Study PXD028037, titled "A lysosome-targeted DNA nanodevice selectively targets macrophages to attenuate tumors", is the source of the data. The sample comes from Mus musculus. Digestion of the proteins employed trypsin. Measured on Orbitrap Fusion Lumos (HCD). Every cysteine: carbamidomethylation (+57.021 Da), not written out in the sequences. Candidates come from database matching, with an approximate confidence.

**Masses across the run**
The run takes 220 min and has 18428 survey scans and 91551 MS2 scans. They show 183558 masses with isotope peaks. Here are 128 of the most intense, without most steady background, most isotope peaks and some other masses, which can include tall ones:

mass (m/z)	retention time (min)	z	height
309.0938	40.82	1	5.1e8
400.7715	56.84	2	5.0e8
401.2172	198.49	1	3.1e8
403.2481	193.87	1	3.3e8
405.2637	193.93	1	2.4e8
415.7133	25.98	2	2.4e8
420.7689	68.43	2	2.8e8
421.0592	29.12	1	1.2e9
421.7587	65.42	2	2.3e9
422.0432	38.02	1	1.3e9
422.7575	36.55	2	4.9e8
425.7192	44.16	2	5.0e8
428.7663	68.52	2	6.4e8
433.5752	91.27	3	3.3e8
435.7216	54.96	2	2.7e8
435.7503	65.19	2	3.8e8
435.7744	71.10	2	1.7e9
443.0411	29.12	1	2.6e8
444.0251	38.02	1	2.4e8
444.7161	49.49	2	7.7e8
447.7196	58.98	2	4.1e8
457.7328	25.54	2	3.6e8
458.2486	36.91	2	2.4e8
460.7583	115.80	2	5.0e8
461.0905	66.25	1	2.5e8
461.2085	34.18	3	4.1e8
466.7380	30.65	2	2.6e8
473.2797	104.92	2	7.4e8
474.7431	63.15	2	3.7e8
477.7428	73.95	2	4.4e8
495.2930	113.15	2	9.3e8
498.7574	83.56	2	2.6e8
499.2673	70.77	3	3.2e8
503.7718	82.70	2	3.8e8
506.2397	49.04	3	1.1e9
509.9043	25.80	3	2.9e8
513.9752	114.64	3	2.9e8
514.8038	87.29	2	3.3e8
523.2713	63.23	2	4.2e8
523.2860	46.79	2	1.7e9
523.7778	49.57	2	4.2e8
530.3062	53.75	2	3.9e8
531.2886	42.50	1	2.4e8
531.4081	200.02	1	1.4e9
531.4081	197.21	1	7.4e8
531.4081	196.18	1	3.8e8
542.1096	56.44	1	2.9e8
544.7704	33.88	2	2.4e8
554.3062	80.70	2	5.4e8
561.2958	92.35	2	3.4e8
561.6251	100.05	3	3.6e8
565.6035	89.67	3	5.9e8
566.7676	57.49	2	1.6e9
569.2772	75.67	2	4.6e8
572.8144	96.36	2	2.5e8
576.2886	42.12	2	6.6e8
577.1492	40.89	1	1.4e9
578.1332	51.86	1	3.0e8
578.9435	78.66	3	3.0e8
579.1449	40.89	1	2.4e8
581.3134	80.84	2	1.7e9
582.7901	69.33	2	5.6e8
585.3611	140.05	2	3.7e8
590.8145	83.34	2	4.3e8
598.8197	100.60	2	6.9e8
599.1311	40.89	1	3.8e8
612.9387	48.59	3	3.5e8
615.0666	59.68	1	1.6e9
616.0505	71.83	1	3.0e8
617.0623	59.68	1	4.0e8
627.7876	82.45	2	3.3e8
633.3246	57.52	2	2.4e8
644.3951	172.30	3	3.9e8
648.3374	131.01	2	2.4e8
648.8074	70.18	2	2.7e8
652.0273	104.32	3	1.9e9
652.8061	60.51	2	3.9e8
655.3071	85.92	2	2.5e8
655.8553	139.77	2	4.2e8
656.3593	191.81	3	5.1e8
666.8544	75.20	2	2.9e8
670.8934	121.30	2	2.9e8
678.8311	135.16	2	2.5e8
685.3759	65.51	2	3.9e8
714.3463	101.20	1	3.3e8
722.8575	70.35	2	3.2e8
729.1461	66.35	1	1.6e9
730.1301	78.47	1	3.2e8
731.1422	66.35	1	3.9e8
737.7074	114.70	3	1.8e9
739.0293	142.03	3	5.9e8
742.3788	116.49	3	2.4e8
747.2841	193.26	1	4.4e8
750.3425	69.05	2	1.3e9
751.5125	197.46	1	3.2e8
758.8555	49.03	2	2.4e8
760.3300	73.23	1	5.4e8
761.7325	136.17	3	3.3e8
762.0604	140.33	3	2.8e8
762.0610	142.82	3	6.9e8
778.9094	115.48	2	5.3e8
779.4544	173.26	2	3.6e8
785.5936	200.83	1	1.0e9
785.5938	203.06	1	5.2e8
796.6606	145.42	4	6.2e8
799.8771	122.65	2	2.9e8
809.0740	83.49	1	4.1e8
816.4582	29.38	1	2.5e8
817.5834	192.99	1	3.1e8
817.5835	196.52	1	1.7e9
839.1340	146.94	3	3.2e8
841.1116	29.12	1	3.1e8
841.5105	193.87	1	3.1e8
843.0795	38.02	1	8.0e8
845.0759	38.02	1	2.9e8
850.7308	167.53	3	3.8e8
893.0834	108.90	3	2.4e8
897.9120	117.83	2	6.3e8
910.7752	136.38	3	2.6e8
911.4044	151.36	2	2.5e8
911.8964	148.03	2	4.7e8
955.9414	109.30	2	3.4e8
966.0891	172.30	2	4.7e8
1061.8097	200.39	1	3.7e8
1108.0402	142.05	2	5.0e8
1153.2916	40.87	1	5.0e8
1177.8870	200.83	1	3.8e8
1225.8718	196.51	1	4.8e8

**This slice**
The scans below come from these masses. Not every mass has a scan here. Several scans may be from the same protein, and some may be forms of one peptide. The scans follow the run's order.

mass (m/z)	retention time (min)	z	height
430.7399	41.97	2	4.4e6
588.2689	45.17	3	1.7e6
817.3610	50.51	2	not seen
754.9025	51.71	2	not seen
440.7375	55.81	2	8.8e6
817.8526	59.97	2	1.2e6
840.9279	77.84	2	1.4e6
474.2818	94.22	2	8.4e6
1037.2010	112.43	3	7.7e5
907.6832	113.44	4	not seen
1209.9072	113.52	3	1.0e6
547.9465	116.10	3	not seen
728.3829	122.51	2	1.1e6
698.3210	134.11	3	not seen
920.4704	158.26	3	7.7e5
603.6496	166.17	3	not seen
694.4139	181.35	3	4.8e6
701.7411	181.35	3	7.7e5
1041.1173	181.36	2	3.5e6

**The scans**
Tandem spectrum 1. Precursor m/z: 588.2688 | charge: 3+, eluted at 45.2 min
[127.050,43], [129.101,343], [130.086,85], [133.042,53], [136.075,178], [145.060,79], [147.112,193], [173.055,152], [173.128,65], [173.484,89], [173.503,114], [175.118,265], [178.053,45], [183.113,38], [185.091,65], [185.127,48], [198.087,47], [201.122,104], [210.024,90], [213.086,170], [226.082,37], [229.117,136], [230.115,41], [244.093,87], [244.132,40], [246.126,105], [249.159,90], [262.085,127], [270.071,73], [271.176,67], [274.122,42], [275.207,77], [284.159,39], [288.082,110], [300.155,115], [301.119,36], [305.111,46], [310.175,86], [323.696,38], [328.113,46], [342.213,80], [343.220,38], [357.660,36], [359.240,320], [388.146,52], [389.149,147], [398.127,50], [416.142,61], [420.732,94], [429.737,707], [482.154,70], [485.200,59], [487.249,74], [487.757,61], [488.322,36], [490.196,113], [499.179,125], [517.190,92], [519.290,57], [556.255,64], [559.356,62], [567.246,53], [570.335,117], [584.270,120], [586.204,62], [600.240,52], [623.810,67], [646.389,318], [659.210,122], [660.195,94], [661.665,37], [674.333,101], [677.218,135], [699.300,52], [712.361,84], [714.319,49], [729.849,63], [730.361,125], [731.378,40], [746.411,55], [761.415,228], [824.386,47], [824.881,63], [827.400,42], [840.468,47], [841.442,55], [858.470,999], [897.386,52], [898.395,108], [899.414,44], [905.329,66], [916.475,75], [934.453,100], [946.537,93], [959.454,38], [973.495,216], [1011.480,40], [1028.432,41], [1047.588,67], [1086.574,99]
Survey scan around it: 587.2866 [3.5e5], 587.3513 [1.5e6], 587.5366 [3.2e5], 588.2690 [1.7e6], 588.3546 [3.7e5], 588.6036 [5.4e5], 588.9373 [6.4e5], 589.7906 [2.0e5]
Peptide matches:
* N[Deamidated]GDQTCLDPDSANVKK: 99%
From: C-X-C motif chemokine 9 (Cxcl9, P18340)
Annotation: y1-H2O 129.101, y1-NH3 130.086, immonium C(cam) 133.042, a2 145.060, y1 147.112, b2 173.055, internal DP-CO 185.091, internal LD-CO 201.122, internal DP 213.086, internal LD 229.117, internal QT 230.115, internal DQ 244.093, internal CL-CO 246.126, internal TC 262.085, b3-H2O 270.071, internal CL 274.122, y2 275.207, b3 288.082, y6 2+ 323.696, internal DPD 328.113, internal NVK 342.213, a4 388.146, internal CLD 389.149, b4-H2O 398.127, b4 416.142, y8-H2O 2+ 420.732, y8 2+ 429.737, internal PDSAN 485.200, y9 2+ 487.249, y4 488.322, internal TCLD 490.196, b5-H2O 499.179, b5 517.190, y5 559.356, internal PDSANV 584.270, y11 2+ 623.810, y6 646.389, b6-H2O 659.210, b6-NH3 660.195, y12 2+ 674.333, b6 677.218, y13-NH3 2+ 729.849, y7 761.415, y15 2+ 824.386, y15 2+ 13C 824.881, y8-NH3 841.442, y8 858.470, b8 905.329, y9 973.495, y10 1086.574

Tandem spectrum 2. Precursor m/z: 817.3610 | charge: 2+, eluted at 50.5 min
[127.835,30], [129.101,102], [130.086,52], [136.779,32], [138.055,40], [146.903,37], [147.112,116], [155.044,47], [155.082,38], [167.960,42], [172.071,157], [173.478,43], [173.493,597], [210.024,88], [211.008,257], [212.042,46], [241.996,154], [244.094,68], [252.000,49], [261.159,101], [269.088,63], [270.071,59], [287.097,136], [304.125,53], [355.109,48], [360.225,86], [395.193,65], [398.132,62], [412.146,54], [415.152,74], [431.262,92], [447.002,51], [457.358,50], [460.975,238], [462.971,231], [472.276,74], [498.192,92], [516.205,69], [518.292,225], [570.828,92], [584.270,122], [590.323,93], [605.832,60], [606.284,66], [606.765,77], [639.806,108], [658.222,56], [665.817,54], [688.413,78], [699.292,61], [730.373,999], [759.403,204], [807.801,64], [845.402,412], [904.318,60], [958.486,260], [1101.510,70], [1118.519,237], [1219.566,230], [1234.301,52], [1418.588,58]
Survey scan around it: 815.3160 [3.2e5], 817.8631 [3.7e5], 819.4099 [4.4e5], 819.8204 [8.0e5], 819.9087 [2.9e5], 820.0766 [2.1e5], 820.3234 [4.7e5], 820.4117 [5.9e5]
Peptide matches:
* NGDQTCLDPDSANVK: 99%
From: C-X-C motif chemokine 9 (Cxcl9, P18340)
Annotation: y1-H2O 129.101, y1-NH3 130.086, y1 147.112, b2-NH3 155.044, b2 172.071, internal DQ 244.094, b3-H2O 269.088, b3-NH3 270.071, b3 287.097, y3 360.225, b4-NH3 398.132, b4 415.152, y4 431.262, b5-H2O 498.192, b5 516.205, y5 518.292, internal PDSANV 584.270, b6-H2O 658.222, y7 730.373, y8 845.402, y9 958.486, y10 1118.519, y11 1219.566

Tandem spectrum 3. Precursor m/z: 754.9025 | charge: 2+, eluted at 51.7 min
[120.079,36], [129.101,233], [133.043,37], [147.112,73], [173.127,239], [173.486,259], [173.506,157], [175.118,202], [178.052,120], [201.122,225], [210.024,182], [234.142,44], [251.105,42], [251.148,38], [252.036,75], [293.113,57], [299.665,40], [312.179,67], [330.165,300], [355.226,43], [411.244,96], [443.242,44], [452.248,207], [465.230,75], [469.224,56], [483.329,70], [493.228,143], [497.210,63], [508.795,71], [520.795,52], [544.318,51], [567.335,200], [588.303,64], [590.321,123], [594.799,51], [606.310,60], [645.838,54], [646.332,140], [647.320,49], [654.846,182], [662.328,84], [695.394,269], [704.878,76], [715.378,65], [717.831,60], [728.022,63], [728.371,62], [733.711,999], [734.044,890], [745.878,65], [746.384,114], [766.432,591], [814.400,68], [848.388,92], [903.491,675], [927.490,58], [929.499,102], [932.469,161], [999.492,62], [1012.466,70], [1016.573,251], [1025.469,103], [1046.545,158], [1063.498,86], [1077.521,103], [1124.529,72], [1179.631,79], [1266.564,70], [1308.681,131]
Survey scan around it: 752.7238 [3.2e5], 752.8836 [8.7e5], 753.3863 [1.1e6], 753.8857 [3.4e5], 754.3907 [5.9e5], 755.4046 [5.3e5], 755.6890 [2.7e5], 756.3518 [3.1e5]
Peptide matches:
* TVEYLHAQGVVHR: 99%
From: Ribosomal protein S6 kinase alpha-3 (Rps6ka3, P18654)
Annotation: a2 173.127, y1 175.118, b2 201.122, internal LH 251.148, internal EY 293.113, y2 312.179, b3 330.165, y3 411.244, y8 2+ 452.248, a4 465.230, b4 493.228, y9 2+ 508.795, y5 567.335, b5-H2O 588.303, y10 2+ 590.321, b5 606.310, y11-H2O 2+ 645.838, y11-NH3 2+ 646.332, y11 2+ 654.846, y6 695.394, parent-NH3 2+ 746.384, y7 766.432, b7 814.400, y8 903.491, b9 999.492, y9 1016.573, y10 1179.631, y11 1308.681

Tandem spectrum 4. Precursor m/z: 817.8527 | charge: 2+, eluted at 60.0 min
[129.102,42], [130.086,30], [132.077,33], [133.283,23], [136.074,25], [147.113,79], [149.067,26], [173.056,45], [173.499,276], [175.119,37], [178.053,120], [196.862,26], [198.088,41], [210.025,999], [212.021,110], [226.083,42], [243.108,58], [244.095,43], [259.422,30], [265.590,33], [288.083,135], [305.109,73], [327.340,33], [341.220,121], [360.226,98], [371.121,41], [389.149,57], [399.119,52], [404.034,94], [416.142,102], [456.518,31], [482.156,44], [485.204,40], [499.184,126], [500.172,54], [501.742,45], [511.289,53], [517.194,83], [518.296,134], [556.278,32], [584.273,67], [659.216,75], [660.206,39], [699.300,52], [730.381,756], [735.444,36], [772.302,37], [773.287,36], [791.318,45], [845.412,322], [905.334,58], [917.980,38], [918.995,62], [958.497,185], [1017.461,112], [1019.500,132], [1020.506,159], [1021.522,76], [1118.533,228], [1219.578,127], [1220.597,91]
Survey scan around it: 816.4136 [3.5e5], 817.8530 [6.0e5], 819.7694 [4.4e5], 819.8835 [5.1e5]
Compared with scan 2, this peptide measures about 0.98 Da heavier. Recurring here: scan 2's y1, y3, y5, y7, y8, y9, y10 and y11. Moved by the same mass: scan 2's b2 to 173.056, b3 to 288.083, b4 to 416.142, b5 to 517.194.
Peptide matches:
* N[Deamidated]GDQTCLDPDSANVK: 98%
From: C-X-C motif chemokine 9 (Cxcl9, P18340)
Annotation: y1-H2O 129.102, y1-NH3 130.086, y1 147.113, b2 173.056, internal DQ 244.095, b3 288.083, y3 360.226, internal CLD 389.149, b4-NH3 399.119, b4 416.142, internal PDSAN 485.204, b5-H2O 499.184, b5-NH3 500.172, b5 517.194, y5 518.296, internal PDSANV 584.273, b6-H2O 659.216, b6-NH3 660.206, y7 730.381, b7-H2O 772.302, b7-NH3 773.287, y8 845.412, b8 905.334, y9 958.497, y10 1118.533, y11 1219.578

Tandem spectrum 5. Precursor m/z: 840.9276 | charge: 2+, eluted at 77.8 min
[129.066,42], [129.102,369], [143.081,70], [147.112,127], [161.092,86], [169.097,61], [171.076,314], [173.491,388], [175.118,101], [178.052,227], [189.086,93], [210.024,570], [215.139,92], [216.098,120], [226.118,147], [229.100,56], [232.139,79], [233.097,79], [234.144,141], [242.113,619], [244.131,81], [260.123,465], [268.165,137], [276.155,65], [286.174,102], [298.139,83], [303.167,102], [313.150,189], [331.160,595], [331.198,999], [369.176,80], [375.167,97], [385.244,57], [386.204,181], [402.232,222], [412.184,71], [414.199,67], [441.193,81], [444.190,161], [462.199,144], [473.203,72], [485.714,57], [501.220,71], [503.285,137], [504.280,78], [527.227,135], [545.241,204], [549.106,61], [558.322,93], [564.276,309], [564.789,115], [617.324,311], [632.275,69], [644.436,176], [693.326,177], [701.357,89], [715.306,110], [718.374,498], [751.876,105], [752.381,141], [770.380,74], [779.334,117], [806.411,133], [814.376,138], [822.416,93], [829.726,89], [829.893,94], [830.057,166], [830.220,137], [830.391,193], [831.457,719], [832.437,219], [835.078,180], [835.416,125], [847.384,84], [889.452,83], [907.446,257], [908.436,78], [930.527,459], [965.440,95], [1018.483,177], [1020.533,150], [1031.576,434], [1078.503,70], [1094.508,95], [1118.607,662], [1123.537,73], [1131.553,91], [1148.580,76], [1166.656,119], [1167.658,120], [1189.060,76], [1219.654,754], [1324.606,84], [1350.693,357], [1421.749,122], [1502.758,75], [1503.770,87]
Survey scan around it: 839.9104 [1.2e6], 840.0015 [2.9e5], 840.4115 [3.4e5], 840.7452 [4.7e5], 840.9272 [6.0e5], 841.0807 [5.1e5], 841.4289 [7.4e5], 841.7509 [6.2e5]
Peptide matches:
* STAAMTSTVLTNTAPSK: 99%
From: Mitochondrial antiviral-signaling protein (Mavs, Q8VCF0)
Annotation: y1-H2O 129.102, internal AA 143.081, y1 147.112, a2 161.092, internal AP 169.097, b2-H2O 171.076, b2 189.086, internal LT 215.139, internal TN 216.098, internal TAA-H2O 226.118, internal MT 233.097, y2 234.144, b3-H2O 242.113, internal TAA 244.131, b3 260.123, a4 303.167, b4-H2O 313.150, b4 331.160, y3 331.198, internal TAAM 375.167, y4 402.232, b5-H2O 444.190, b5 462.199, y5 503.285, b6-H2O 545.241, y6 617.324, b7-H2O 632.275, y7-NH3 701.357, y7 718.374, y8 831.457, y9 930.527, y10 1031.576, y11 1118.607, y12 1219.654, y13 1350.693, y14 1421.749

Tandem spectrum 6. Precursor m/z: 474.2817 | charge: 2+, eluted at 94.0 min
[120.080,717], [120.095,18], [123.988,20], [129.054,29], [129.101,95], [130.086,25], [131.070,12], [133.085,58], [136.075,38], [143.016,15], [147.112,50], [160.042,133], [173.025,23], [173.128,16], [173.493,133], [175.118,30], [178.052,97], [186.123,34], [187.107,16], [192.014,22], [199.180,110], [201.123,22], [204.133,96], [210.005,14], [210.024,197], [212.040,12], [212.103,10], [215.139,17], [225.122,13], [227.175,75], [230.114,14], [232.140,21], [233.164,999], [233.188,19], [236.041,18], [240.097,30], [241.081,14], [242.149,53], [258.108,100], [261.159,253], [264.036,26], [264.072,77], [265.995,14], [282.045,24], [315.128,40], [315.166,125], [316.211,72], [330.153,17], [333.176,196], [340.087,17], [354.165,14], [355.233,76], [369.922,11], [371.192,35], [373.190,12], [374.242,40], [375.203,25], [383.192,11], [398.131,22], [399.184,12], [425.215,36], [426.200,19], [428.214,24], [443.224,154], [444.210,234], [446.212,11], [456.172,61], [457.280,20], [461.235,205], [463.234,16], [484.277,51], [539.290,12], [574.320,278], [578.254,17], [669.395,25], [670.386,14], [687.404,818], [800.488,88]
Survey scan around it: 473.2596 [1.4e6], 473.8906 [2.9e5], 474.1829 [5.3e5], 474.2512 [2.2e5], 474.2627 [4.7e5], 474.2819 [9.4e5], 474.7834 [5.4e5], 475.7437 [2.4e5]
Peptide matches:
* FILIQEGK: 99%
From: Leukocyte immunoglobulin-like receptor subfamily B member 4A (Lilrb4a, Q64281) (or a close relative)
Annotation: immonium F 120.080, y1-H2O 129.101, y1-NH3 130.086, y1 147.112, y2-H2O 186.123, y2-NH3 187.107, internal IL-CO 199.180, y2 204.133, internal IL 227.175, internal QE-CO 230.114, a2 233.164, internal QE-H2O 240.097, internal IQ 242.149, internal QE 258.108, b2 261.159, internal QEG 315.128, y3-H2O 315.166, y3 333.176, internal LIQ 355.233, internal IQE 371.192, b3 374.242, internal IQEG 428.214, y4-H2O 443.224, y4-NH3 444.210, y4 461.235, internal LIQE 484.277, y5 574.320, y6-H2O 669.395, y6 687.404, y7 800.488

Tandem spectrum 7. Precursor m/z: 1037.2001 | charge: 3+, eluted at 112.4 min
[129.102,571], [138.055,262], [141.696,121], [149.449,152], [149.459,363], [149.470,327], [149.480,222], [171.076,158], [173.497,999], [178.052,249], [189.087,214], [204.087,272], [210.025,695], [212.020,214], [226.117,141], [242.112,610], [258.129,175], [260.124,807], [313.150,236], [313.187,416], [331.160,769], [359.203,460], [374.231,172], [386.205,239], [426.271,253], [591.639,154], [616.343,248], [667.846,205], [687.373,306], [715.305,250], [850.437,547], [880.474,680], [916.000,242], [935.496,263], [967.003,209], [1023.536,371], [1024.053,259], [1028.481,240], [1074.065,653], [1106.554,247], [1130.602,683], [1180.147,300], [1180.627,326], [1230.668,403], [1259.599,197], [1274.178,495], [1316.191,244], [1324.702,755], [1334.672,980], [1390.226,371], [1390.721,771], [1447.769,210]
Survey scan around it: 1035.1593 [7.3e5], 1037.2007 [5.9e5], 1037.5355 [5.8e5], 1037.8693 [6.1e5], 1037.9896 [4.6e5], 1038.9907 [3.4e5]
Against scan 5, this peptide measures about 1428.74 Da heavier. Recurring here: that scan's b2, b3 and b4.
Peptide matches:
* STAAMTSTVLTNTAPSKLPSNSVYAGTVPSR: 99%
From: Mitochondrial antiviral-signaling protein (Mavs, Q8VCF0)
Annotation: b2-H2O 171.076, b2 189.087, b3-H2O 242.112, b3 260.124, b4-H2O 313.150, internal PSK 313.187, b4 331.160, y3 359.203, internal PSKL 426.271, y6 616.343, y13 2+ 667.846, y7 687.373, y8 850.437, y17 2+ 880.474, y18 2+ 916.000, y20 2+ 1023.536, y21 2+ 1074.065, y22 2+ 1130.602, y23 2+ 1180.147, y24 2+ 1230.668, y25 2+ 1274.178, y26-NH3 2+ 1316.191, y26 2+ 1324.702, y13 1334.672, y27 2+ 1390.226, y27 2+ 13C 1390.721, y14 1447.769

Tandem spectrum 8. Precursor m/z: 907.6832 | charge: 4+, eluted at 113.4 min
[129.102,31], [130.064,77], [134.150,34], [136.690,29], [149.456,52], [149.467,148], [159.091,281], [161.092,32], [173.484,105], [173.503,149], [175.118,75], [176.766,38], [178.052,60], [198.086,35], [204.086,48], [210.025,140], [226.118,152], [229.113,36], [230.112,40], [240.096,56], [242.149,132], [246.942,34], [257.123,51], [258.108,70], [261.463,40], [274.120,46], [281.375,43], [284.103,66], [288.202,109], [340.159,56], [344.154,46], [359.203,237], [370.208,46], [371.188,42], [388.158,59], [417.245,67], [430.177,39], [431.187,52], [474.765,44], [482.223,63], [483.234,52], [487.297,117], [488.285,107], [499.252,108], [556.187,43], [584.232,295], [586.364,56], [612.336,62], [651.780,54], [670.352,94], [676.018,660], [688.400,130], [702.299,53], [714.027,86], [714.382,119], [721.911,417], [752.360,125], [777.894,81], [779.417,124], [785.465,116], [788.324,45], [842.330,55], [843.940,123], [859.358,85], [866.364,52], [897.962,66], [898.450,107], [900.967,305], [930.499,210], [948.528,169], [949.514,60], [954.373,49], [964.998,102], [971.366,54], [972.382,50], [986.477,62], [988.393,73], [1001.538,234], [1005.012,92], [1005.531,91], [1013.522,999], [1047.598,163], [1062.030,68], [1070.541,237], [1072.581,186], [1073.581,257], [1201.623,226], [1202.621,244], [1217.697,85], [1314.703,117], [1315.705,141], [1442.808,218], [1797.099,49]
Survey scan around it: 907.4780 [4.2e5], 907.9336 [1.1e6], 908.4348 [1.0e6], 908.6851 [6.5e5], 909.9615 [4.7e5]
Peptide matches:
* NTQSENNAELNSWNPQNEDPQGIVYAQVKPSR: 99%
From: Leukocyte immunoglobulin-like receptor subfamily B member 4A (Lilrb4a, Q64281)
Annotation: immonium W 159.091, y1 175.118, b2-H2O 198.086, internal PQ 226.118, internal TQ 230.112, internal SW 274.120, internal NPQ 340.159, b3 344.154, y3 359.203, internal NSW 388.158, b4 431.187, y8 2+ 474.765, y4 487.297, internal PQNED 584.232, y5 586.364, y18 3+ 676.018, y19 3+ 714.027, y13 2+ 721.911, y14 2+ 779.417, y7 785.465, b7 788.324, b8-NH3 842.330, y15 2+ 843.940, b8 859.358, y16 2+ 900.967, y8-H2O 930.499, y8 948.528, y17 2+ 964.998, b9-NH3 971.366, b9 988.393, y18-NH3 2+ 1005.012, y18 2+ 1013.522, y9 1047.598, y19-NH3 2+ 1062.030, y19 2+ 1070.541, y11 1217.697, y13 1442.808

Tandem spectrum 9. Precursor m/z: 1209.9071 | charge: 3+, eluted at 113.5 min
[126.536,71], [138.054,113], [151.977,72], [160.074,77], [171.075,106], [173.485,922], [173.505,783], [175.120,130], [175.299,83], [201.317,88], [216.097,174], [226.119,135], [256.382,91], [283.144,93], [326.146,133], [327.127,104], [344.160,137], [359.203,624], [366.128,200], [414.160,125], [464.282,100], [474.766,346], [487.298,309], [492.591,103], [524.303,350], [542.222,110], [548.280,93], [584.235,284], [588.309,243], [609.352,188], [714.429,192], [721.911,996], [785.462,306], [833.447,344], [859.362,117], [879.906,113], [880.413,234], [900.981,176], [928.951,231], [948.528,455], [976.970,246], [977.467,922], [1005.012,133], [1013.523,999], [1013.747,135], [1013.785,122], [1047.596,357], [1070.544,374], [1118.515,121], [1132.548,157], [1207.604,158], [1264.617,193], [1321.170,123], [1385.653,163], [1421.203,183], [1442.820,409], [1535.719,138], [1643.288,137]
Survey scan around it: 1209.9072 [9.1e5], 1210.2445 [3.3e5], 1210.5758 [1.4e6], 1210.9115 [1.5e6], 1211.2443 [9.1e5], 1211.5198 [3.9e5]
The same neutral mass as scan 8, at another charge and at about the same time. The peaks in common include that scan's y8, y8 2+, y9, y13, y13 2+, y16 2+, y18 2+ and y19 2+.
Peptide matches:
* NTQSENNAELNSWNPQNEDPQGIVYAQVKPSR: 90%
From: Leukocyte immunoglobulin-like receptor subfamily B member 4A (Lilrb4a, Q64281)
Annotation: y1 175.120, b2 216.097, internal PQ 226.119, b3-H2O 326.146, b3-NH3 327.127, b3 344.160, y3 359.203, b4-NH3 414.160, y8 2+ 474.766, y4 487.298, y9 2+ 524.303, b5-H2O 542.222, internal PQNED 584.235, y11 2+ 609.352, y6 714.429, y13 2+ 721.911, y7 785.462, b8 859.362, y16 2+ 900.981, y8 948.528, y18-NH3 2+ 1005.012, y18 2+ 1013.523, y9 1047.596, y19 2+ 1070.544, y13 1442.820

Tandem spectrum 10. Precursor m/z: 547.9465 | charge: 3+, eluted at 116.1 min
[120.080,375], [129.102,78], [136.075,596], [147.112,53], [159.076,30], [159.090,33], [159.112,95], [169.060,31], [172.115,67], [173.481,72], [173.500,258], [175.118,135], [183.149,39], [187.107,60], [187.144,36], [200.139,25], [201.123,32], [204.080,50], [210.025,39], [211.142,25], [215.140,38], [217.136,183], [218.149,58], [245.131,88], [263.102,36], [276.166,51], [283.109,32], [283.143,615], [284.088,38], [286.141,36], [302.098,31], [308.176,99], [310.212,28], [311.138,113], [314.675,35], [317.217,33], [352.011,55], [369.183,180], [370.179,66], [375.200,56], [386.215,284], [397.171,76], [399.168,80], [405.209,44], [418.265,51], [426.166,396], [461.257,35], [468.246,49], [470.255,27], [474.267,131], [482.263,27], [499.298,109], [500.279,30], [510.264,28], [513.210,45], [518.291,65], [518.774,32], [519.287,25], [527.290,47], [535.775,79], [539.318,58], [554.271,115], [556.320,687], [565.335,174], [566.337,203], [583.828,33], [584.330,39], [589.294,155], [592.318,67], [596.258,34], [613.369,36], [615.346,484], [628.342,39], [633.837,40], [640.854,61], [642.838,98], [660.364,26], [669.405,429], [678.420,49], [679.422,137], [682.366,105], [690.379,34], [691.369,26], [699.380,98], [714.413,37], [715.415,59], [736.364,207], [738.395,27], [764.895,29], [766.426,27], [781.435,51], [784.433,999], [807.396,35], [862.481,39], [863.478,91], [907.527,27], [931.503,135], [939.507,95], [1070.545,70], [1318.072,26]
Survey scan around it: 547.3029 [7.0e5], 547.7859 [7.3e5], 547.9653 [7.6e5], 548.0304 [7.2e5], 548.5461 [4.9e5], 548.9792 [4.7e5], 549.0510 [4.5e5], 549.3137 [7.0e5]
Peptide matches:
* SVNPWDTQVPLETR: 99%
From: Leukocyte immunoglobulin-like receptor subfamily B member 4A (Lilrb4a, Q64281)
Annotation: immonium W 159.090, a2 159.112, y1 175.118, b2 187.107, y2 276.166, b3-H2O 283.143, y5 2+ 308.176, y3 405.209, y4-H2O 500.279, y4 518.291, y5 615.346, y6 714.413
Probable second peptide in the scan: YFDLGLPNR, 2+, precursor 547.79. Ions: b2 311.138, y3 386.215, b3 426.166, y4 499.298, y5 556.320, y6 669.405, y7 784.433, y8 931.503

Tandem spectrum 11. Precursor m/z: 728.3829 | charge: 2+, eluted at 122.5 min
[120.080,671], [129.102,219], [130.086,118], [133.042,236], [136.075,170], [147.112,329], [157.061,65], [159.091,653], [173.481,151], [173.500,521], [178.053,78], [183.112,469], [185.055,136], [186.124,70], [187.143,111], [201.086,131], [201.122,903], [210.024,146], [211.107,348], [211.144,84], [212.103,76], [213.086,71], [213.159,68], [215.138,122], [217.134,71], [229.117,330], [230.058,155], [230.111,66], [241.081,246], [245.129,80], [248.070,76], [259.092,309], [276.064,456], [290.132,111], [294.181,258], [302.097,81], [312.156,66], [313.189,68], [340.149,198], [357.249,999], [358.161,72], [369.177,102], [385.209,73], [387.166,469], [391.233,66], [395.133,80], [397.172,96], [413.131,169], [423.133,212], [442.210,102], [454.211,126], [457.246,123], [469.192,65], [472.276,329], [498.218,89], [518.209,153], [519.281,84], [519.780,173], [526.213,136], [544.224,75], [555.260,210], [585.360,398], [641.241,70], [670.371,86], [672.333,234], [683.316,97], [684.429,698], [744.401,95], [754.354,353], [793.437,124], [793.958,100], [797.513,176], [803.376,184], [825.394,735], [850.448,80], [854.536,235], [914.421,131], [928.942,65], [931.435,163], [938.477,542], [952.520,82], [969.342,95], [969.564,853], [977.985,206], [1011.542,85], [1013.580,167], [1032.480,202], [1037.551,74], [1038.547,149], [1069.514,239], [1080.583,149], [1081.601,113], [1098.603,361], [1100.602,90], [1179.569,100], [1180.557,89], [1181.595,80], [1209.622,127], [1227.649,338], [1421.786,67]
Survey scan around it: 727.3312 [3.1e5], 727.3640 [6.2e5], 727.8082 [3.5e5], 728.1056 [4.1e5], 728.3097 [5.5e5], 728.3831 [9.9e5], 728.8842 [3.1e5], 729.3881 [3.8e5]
Peptide matches:
* EVEEN[Deamidated]GIVLDPLK: 99%
From: Ceramide transfer protein (Cert1, Q9EQG9)
Annotation: y1-H2O 129.102, y1-NH3 130.086, y1 147.112, a2 201.122, b2-H2O 211.107, b2 229.117, internal EN[Deamidated]G 302.097, b3-H2O 340.149, y3 357.249, b3 358.161, internal N[Deamidated]GIV 385.209, b4-H2O 469.192, y4 472.276, y5 585.360, b6-H2O 641.241, y6 684.429, y7 797.513, y8 854.536, y9 969.564, y10 1098.603, y11 1227.649

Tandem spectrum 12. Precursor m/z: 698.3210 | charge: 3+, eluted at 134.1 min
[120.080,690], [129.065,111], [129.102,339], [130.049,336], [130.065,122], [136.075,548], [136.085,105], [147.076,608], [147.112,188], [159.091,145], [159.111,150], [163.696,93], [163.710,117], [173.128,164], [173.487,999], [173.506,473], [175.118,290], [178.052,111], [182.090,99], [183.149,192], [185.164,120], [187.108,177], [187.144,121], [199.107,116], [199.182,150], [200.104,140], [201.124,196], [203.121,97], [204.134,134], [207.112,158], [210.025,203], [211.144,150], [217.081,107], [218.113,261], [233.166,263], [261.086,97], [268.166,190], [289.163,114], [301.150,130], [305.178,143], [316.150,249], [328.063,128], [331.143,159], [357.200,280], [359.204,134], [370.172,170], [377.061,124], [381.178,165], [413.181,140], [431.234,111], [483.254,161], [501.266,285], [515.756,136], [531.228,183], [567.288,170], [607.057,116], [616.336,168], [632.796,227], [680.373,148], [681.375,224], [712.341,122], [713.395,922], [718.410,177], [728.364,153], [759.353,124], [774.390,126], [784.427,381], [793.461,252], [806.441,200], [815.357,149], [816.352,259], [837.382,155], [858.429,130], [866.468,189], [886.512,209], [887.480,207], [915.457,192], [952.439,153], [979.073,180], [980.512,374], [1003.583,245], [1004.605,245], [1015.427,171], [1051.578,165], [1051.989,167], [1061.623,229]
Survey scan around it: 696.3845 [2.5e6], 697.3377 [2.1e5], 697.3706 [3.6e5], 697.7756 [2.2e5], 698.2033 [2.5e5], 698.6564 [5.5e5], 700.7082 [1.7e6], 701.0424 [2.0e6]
Peptide matches:
* AYSFCGTVEYMAPEVVNR: 90%
From: Ribosomal protein S6 kinase alpha-3 (Rps6ka3, P18654) (or a close relative)
Annotation: immonium F 120.080, immonium Y 136.075, y1 175.118, a2 207.112, y2 289.163, y6 2+ 357.200, y5 616.336, y6 713.395, y7 784.427, y8 915.457, b9 1015.427

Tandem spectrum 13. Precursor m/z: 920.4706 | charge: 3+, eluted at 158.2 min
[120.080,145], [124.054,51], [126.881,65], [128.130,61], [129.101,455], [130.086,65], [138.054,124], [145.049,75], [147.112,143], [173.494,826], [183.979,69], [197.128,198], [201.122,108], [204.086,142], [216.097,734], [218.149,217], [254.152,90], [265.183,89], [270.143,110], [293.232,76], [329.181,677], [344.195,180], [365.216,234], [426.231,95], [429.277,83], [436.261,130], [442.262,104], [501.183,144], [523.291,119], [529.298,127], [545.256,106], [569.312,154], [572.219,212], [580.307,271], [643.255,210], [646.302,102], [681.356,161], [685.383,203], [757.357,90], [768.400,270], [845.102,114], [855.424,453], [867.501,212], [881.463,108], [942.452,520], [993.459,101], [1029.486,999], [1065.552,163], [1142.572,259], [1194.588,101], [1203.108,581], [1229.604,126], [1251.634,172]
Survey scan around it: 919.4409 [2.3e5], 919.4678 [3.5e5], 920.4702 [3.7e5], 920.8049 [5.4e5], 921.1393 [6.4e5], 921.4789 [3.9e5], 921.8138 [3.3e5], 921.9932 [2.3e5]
Peptide matches:
* TNLLSGVTVSALSADTSLSSSSTGSAFAK: 99%
From: Mitochondrial antiviral-signaling protein (Mavs, Q8VCF0)
Annotation: immonium F 120.080, y1-H2O 129.101, y1-NH3 130.086, y1 147.112, y2-NH3 201.122, b2 216.097, y2 218.149, b3 329.181, y3 365.216, y4 436.261, b4 442.262, y5 523.291, b5 529.298, y6 580.307, y7 681.356, b7 685.383, y8 768.400, y9 855.424, b9-H2O 867.501, y10 942.452, y11 1029.486, y12 1142.572, y13 1229.604

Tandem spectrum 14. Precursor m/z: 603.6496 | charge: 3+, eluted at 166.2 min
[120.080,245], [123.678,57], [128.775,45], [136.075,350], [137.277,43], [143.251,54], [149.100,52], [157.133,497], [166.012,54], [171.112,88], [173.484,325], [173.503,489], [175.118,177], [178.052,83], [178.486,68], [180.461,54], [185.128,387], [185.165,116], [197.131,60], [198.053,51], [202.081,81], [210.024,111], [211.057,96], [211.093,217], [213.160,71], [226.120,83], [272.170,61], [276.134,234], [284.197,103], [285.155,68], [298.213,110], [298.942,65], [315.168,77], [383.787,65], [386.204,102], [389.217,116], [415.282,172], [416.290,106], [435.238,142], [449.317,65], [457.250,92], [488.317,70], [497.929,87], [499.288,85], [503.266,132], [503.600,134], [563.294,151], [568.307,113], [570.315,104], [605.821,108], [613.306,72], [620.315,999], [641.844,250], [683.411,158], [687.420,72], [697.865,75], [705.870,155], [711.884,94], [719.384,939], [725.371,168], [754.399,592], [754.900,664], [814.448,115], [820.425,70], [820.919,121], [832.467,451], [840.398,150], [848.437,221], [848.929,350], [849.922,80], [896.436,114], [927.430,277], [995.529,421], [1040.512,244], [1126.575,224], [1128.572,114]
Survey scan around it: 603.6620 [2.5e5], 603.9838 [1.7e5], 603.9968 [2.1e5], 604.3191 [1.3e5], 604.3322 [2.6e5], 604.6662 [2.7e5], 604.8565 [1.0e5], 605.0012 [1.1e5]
Peptide matches: not identified

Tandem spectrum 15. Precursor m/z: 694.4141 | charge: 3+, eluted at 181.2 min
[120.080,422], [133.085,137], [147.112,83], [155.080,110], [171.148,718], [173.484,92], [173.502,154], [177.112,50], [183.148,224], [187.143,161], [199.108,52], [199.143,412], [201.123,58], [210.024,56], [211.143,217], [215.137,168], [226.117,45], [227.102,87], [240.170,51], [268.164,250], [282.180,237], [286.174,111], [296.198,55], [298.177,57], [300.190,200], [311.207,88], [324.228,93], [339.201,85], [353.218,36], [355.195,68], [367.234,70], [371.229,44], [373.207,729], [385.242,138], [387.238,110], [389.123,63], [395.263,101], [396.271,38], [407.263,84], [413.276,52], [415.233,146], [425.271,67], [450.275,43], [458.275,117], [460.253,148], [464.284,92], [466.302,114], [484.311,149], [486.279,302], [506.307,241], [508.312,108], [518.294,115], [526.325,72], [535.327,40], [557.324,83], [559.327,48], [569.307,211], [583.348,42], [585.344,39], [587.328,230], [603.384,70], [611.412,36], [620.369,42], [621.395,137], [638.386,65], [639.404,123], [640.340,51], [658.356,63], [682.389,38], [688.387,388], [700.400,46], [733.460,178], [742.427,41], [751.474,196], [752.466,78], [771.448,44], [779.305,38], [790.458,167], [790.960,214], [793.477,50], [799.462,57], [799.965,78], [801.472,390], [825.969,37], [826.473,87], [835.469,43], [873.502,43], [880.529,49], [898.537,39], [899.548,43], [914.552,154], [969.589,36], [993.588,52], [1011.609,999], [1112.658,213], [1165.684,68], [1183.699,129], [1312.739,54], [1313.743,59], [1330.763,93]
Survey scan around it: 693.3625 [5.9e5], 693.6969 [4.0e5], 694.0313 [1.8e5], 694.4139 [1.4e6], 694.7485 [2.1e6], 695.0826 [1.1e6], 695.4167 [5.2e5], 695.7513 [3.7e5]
Peptide matches:
* VVTIAPGLFATPLLTTLPEK: 99%
From: 3-hydroxyacyl-CoA dehydrogenase type-2 (Hsd17b10, O08756)
Annotation: immonium F 120.080, y1 147.112, internal PG 155.080, a2 171.148, internal PL-CO 183.148, internal TI-CO 187.143, internal TP 199.108, b2 199.143, internal VT 201.123, internal PL 211.143, internal TI 215.137, internal APG 226.117, internal PE 227.102, internal PGL 268.164, b3-H2O 282.180, internal TIA 286.174, b3 300.190, internal PLL 324.228, internal IAPG 339.201, y3-H2O 355.195, y3 373.207, internal VTIA 385.242, b4-H2O 395.263, b4 413.276, internal PGLF 415.233, b5-H2O 466.302, b5 484.311, y9 2+ 506.307, internal PLLTT 526.325, y11-H2O 2+ 583.348, b7-H2O 620.369, b7 638.386, internal PLLTTL 639.404, y6 688.387, b8-H2O 733.460, y14-NH3 2+ 742.427, b8 751.474, y15-H2O 2+ 790.458, y15-NH3 2+ 790.960, y15 2+ 799.462, y15 2+ 13C 799.965, y7 801.472, y16-H2O 2+ 825.969, y16-NH3 2+ 826.473, b9-H2O 880.529, b9 898.537, b9 13C 899.548, y8 914.552, b10 969.589, y9-H2O 993.588, y9 1011.609, y10 1112.658, y11-H2O 1165.684, y11 1183.699, y12-H2O 1312.739, y12-NH3 1313.743, y12 1330.763

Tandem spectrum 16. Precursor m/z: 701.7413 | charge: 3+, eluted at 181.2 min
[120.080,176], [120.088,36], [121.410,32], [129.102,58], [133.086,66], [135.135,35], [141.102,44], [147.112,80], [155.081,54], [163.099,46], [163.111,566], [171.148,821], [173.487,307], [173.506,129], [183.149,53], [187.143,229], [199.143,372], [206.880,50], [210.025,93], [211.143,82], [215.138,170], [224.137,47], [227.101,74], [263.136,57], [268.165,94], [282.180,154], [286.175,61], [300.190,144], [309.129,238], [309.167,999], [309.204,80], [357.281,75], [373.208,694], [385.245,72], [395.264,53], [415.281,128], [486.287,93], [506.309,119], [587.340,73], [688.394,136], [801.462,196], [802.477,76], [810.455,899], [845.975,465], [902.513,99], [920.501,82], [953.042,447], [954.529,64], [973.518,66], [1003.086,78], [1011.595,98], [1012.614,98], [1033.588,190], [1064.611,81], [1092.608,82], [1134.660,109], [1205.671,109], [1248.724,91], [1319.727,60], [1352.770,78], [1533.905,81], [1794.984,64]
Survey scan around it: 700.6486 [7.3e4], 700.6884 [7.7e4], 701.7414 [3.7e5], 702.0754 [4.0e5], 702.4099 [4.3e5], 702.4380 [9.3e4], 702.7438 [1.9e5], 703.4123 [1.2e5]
Peptide matches: no reliable match

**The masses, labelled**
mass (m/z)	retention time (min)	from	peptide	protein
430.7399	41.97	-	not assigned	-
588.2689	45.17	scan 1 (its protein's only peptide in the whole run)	N[Deamidated]GDQTCLDPDSANVKK	Cxcl9 (rests on one peptide)
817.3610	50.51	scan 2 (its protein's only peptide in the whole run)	NGDQTCLDPDSANVK	Cxcl9 (rests on one peptide)
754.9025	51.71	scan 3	TVEYLHAQGVVHR	Rps6ka3
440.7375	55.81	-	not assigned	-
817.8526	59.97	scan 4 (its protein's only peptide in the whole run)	N[Deamidated]GDQTCLDPDSANVK	Cxcl9 (rests on one peptide)
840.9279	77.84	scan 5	STAAMTSTVLTNTAPSK	Mavs
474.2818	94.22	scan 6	FILIQEGK	Lilrb4a (or a close relative)
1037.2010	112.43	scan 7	STAAMTSTVLTNTAPSKLPSNSVYAGTVPSR	Mavs
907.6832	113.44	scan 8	NTQSENNAELNSWNPQNEDPQGIVYAQVKPSR	Lilrb4a
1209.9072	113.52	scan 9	NTQSENNAELNSWNPQNEDPQGIVYAQVKPSR	Lilrb4a
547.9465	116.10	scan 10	SVNPWDTQVPLETR	Lilrb4a
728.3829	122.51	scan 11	EVEEN[Deamidated]GIVLDPLK	Cert1
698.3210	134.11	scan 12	AYSFCGTVEYMAPEVVNR	Rps6ka3 (or a close relative)
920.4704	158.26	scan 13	TNLLSGVTVSALSADTSLSSSSTGSAFAK	Mavs
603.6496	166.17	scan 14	not assigned	-
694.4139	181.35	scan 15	VVTIAPGLFATPLLTTLPEK	Hsd17b10
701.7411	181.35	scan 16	not assigned	-
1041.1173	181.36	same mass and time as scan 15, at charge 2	VVTIAPGLFATPLLTTLPEK	Hsd17b10

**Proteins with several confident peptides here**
- Scans 1, 2 and 4: 2 peptides of C-X-C motif chemokine 9 (Cxcl9, P18340). These scans cover residues 68-83 of its 126 residues.
- Scans 3 and 12: 2 peptides of Ribosomal protein S6 kinase alpha-3 (Rps6ka3, P18654). These scans cover residues 225-242 and 526-538 of its 740 residues. 1 of the peptides could also come from a close relative.
- Scans 5, 7 and 13: 3 peptides of Mitochondrial antiviral-signaling protein (Mavs, Q8VCF0). These scans cover residues 235-263 and 309-339 of its 503 residues.
- Scans 6, 8, 9 and 10: 3 peptides of Leukocyte immunoglobulin-like receptor subfamily B member 4A (Lilrb4a, Q64281). These scans cover residues 65-78, 153-160 and 276-307 of its 335 residues. 1 of the peptides could also come from a close relative.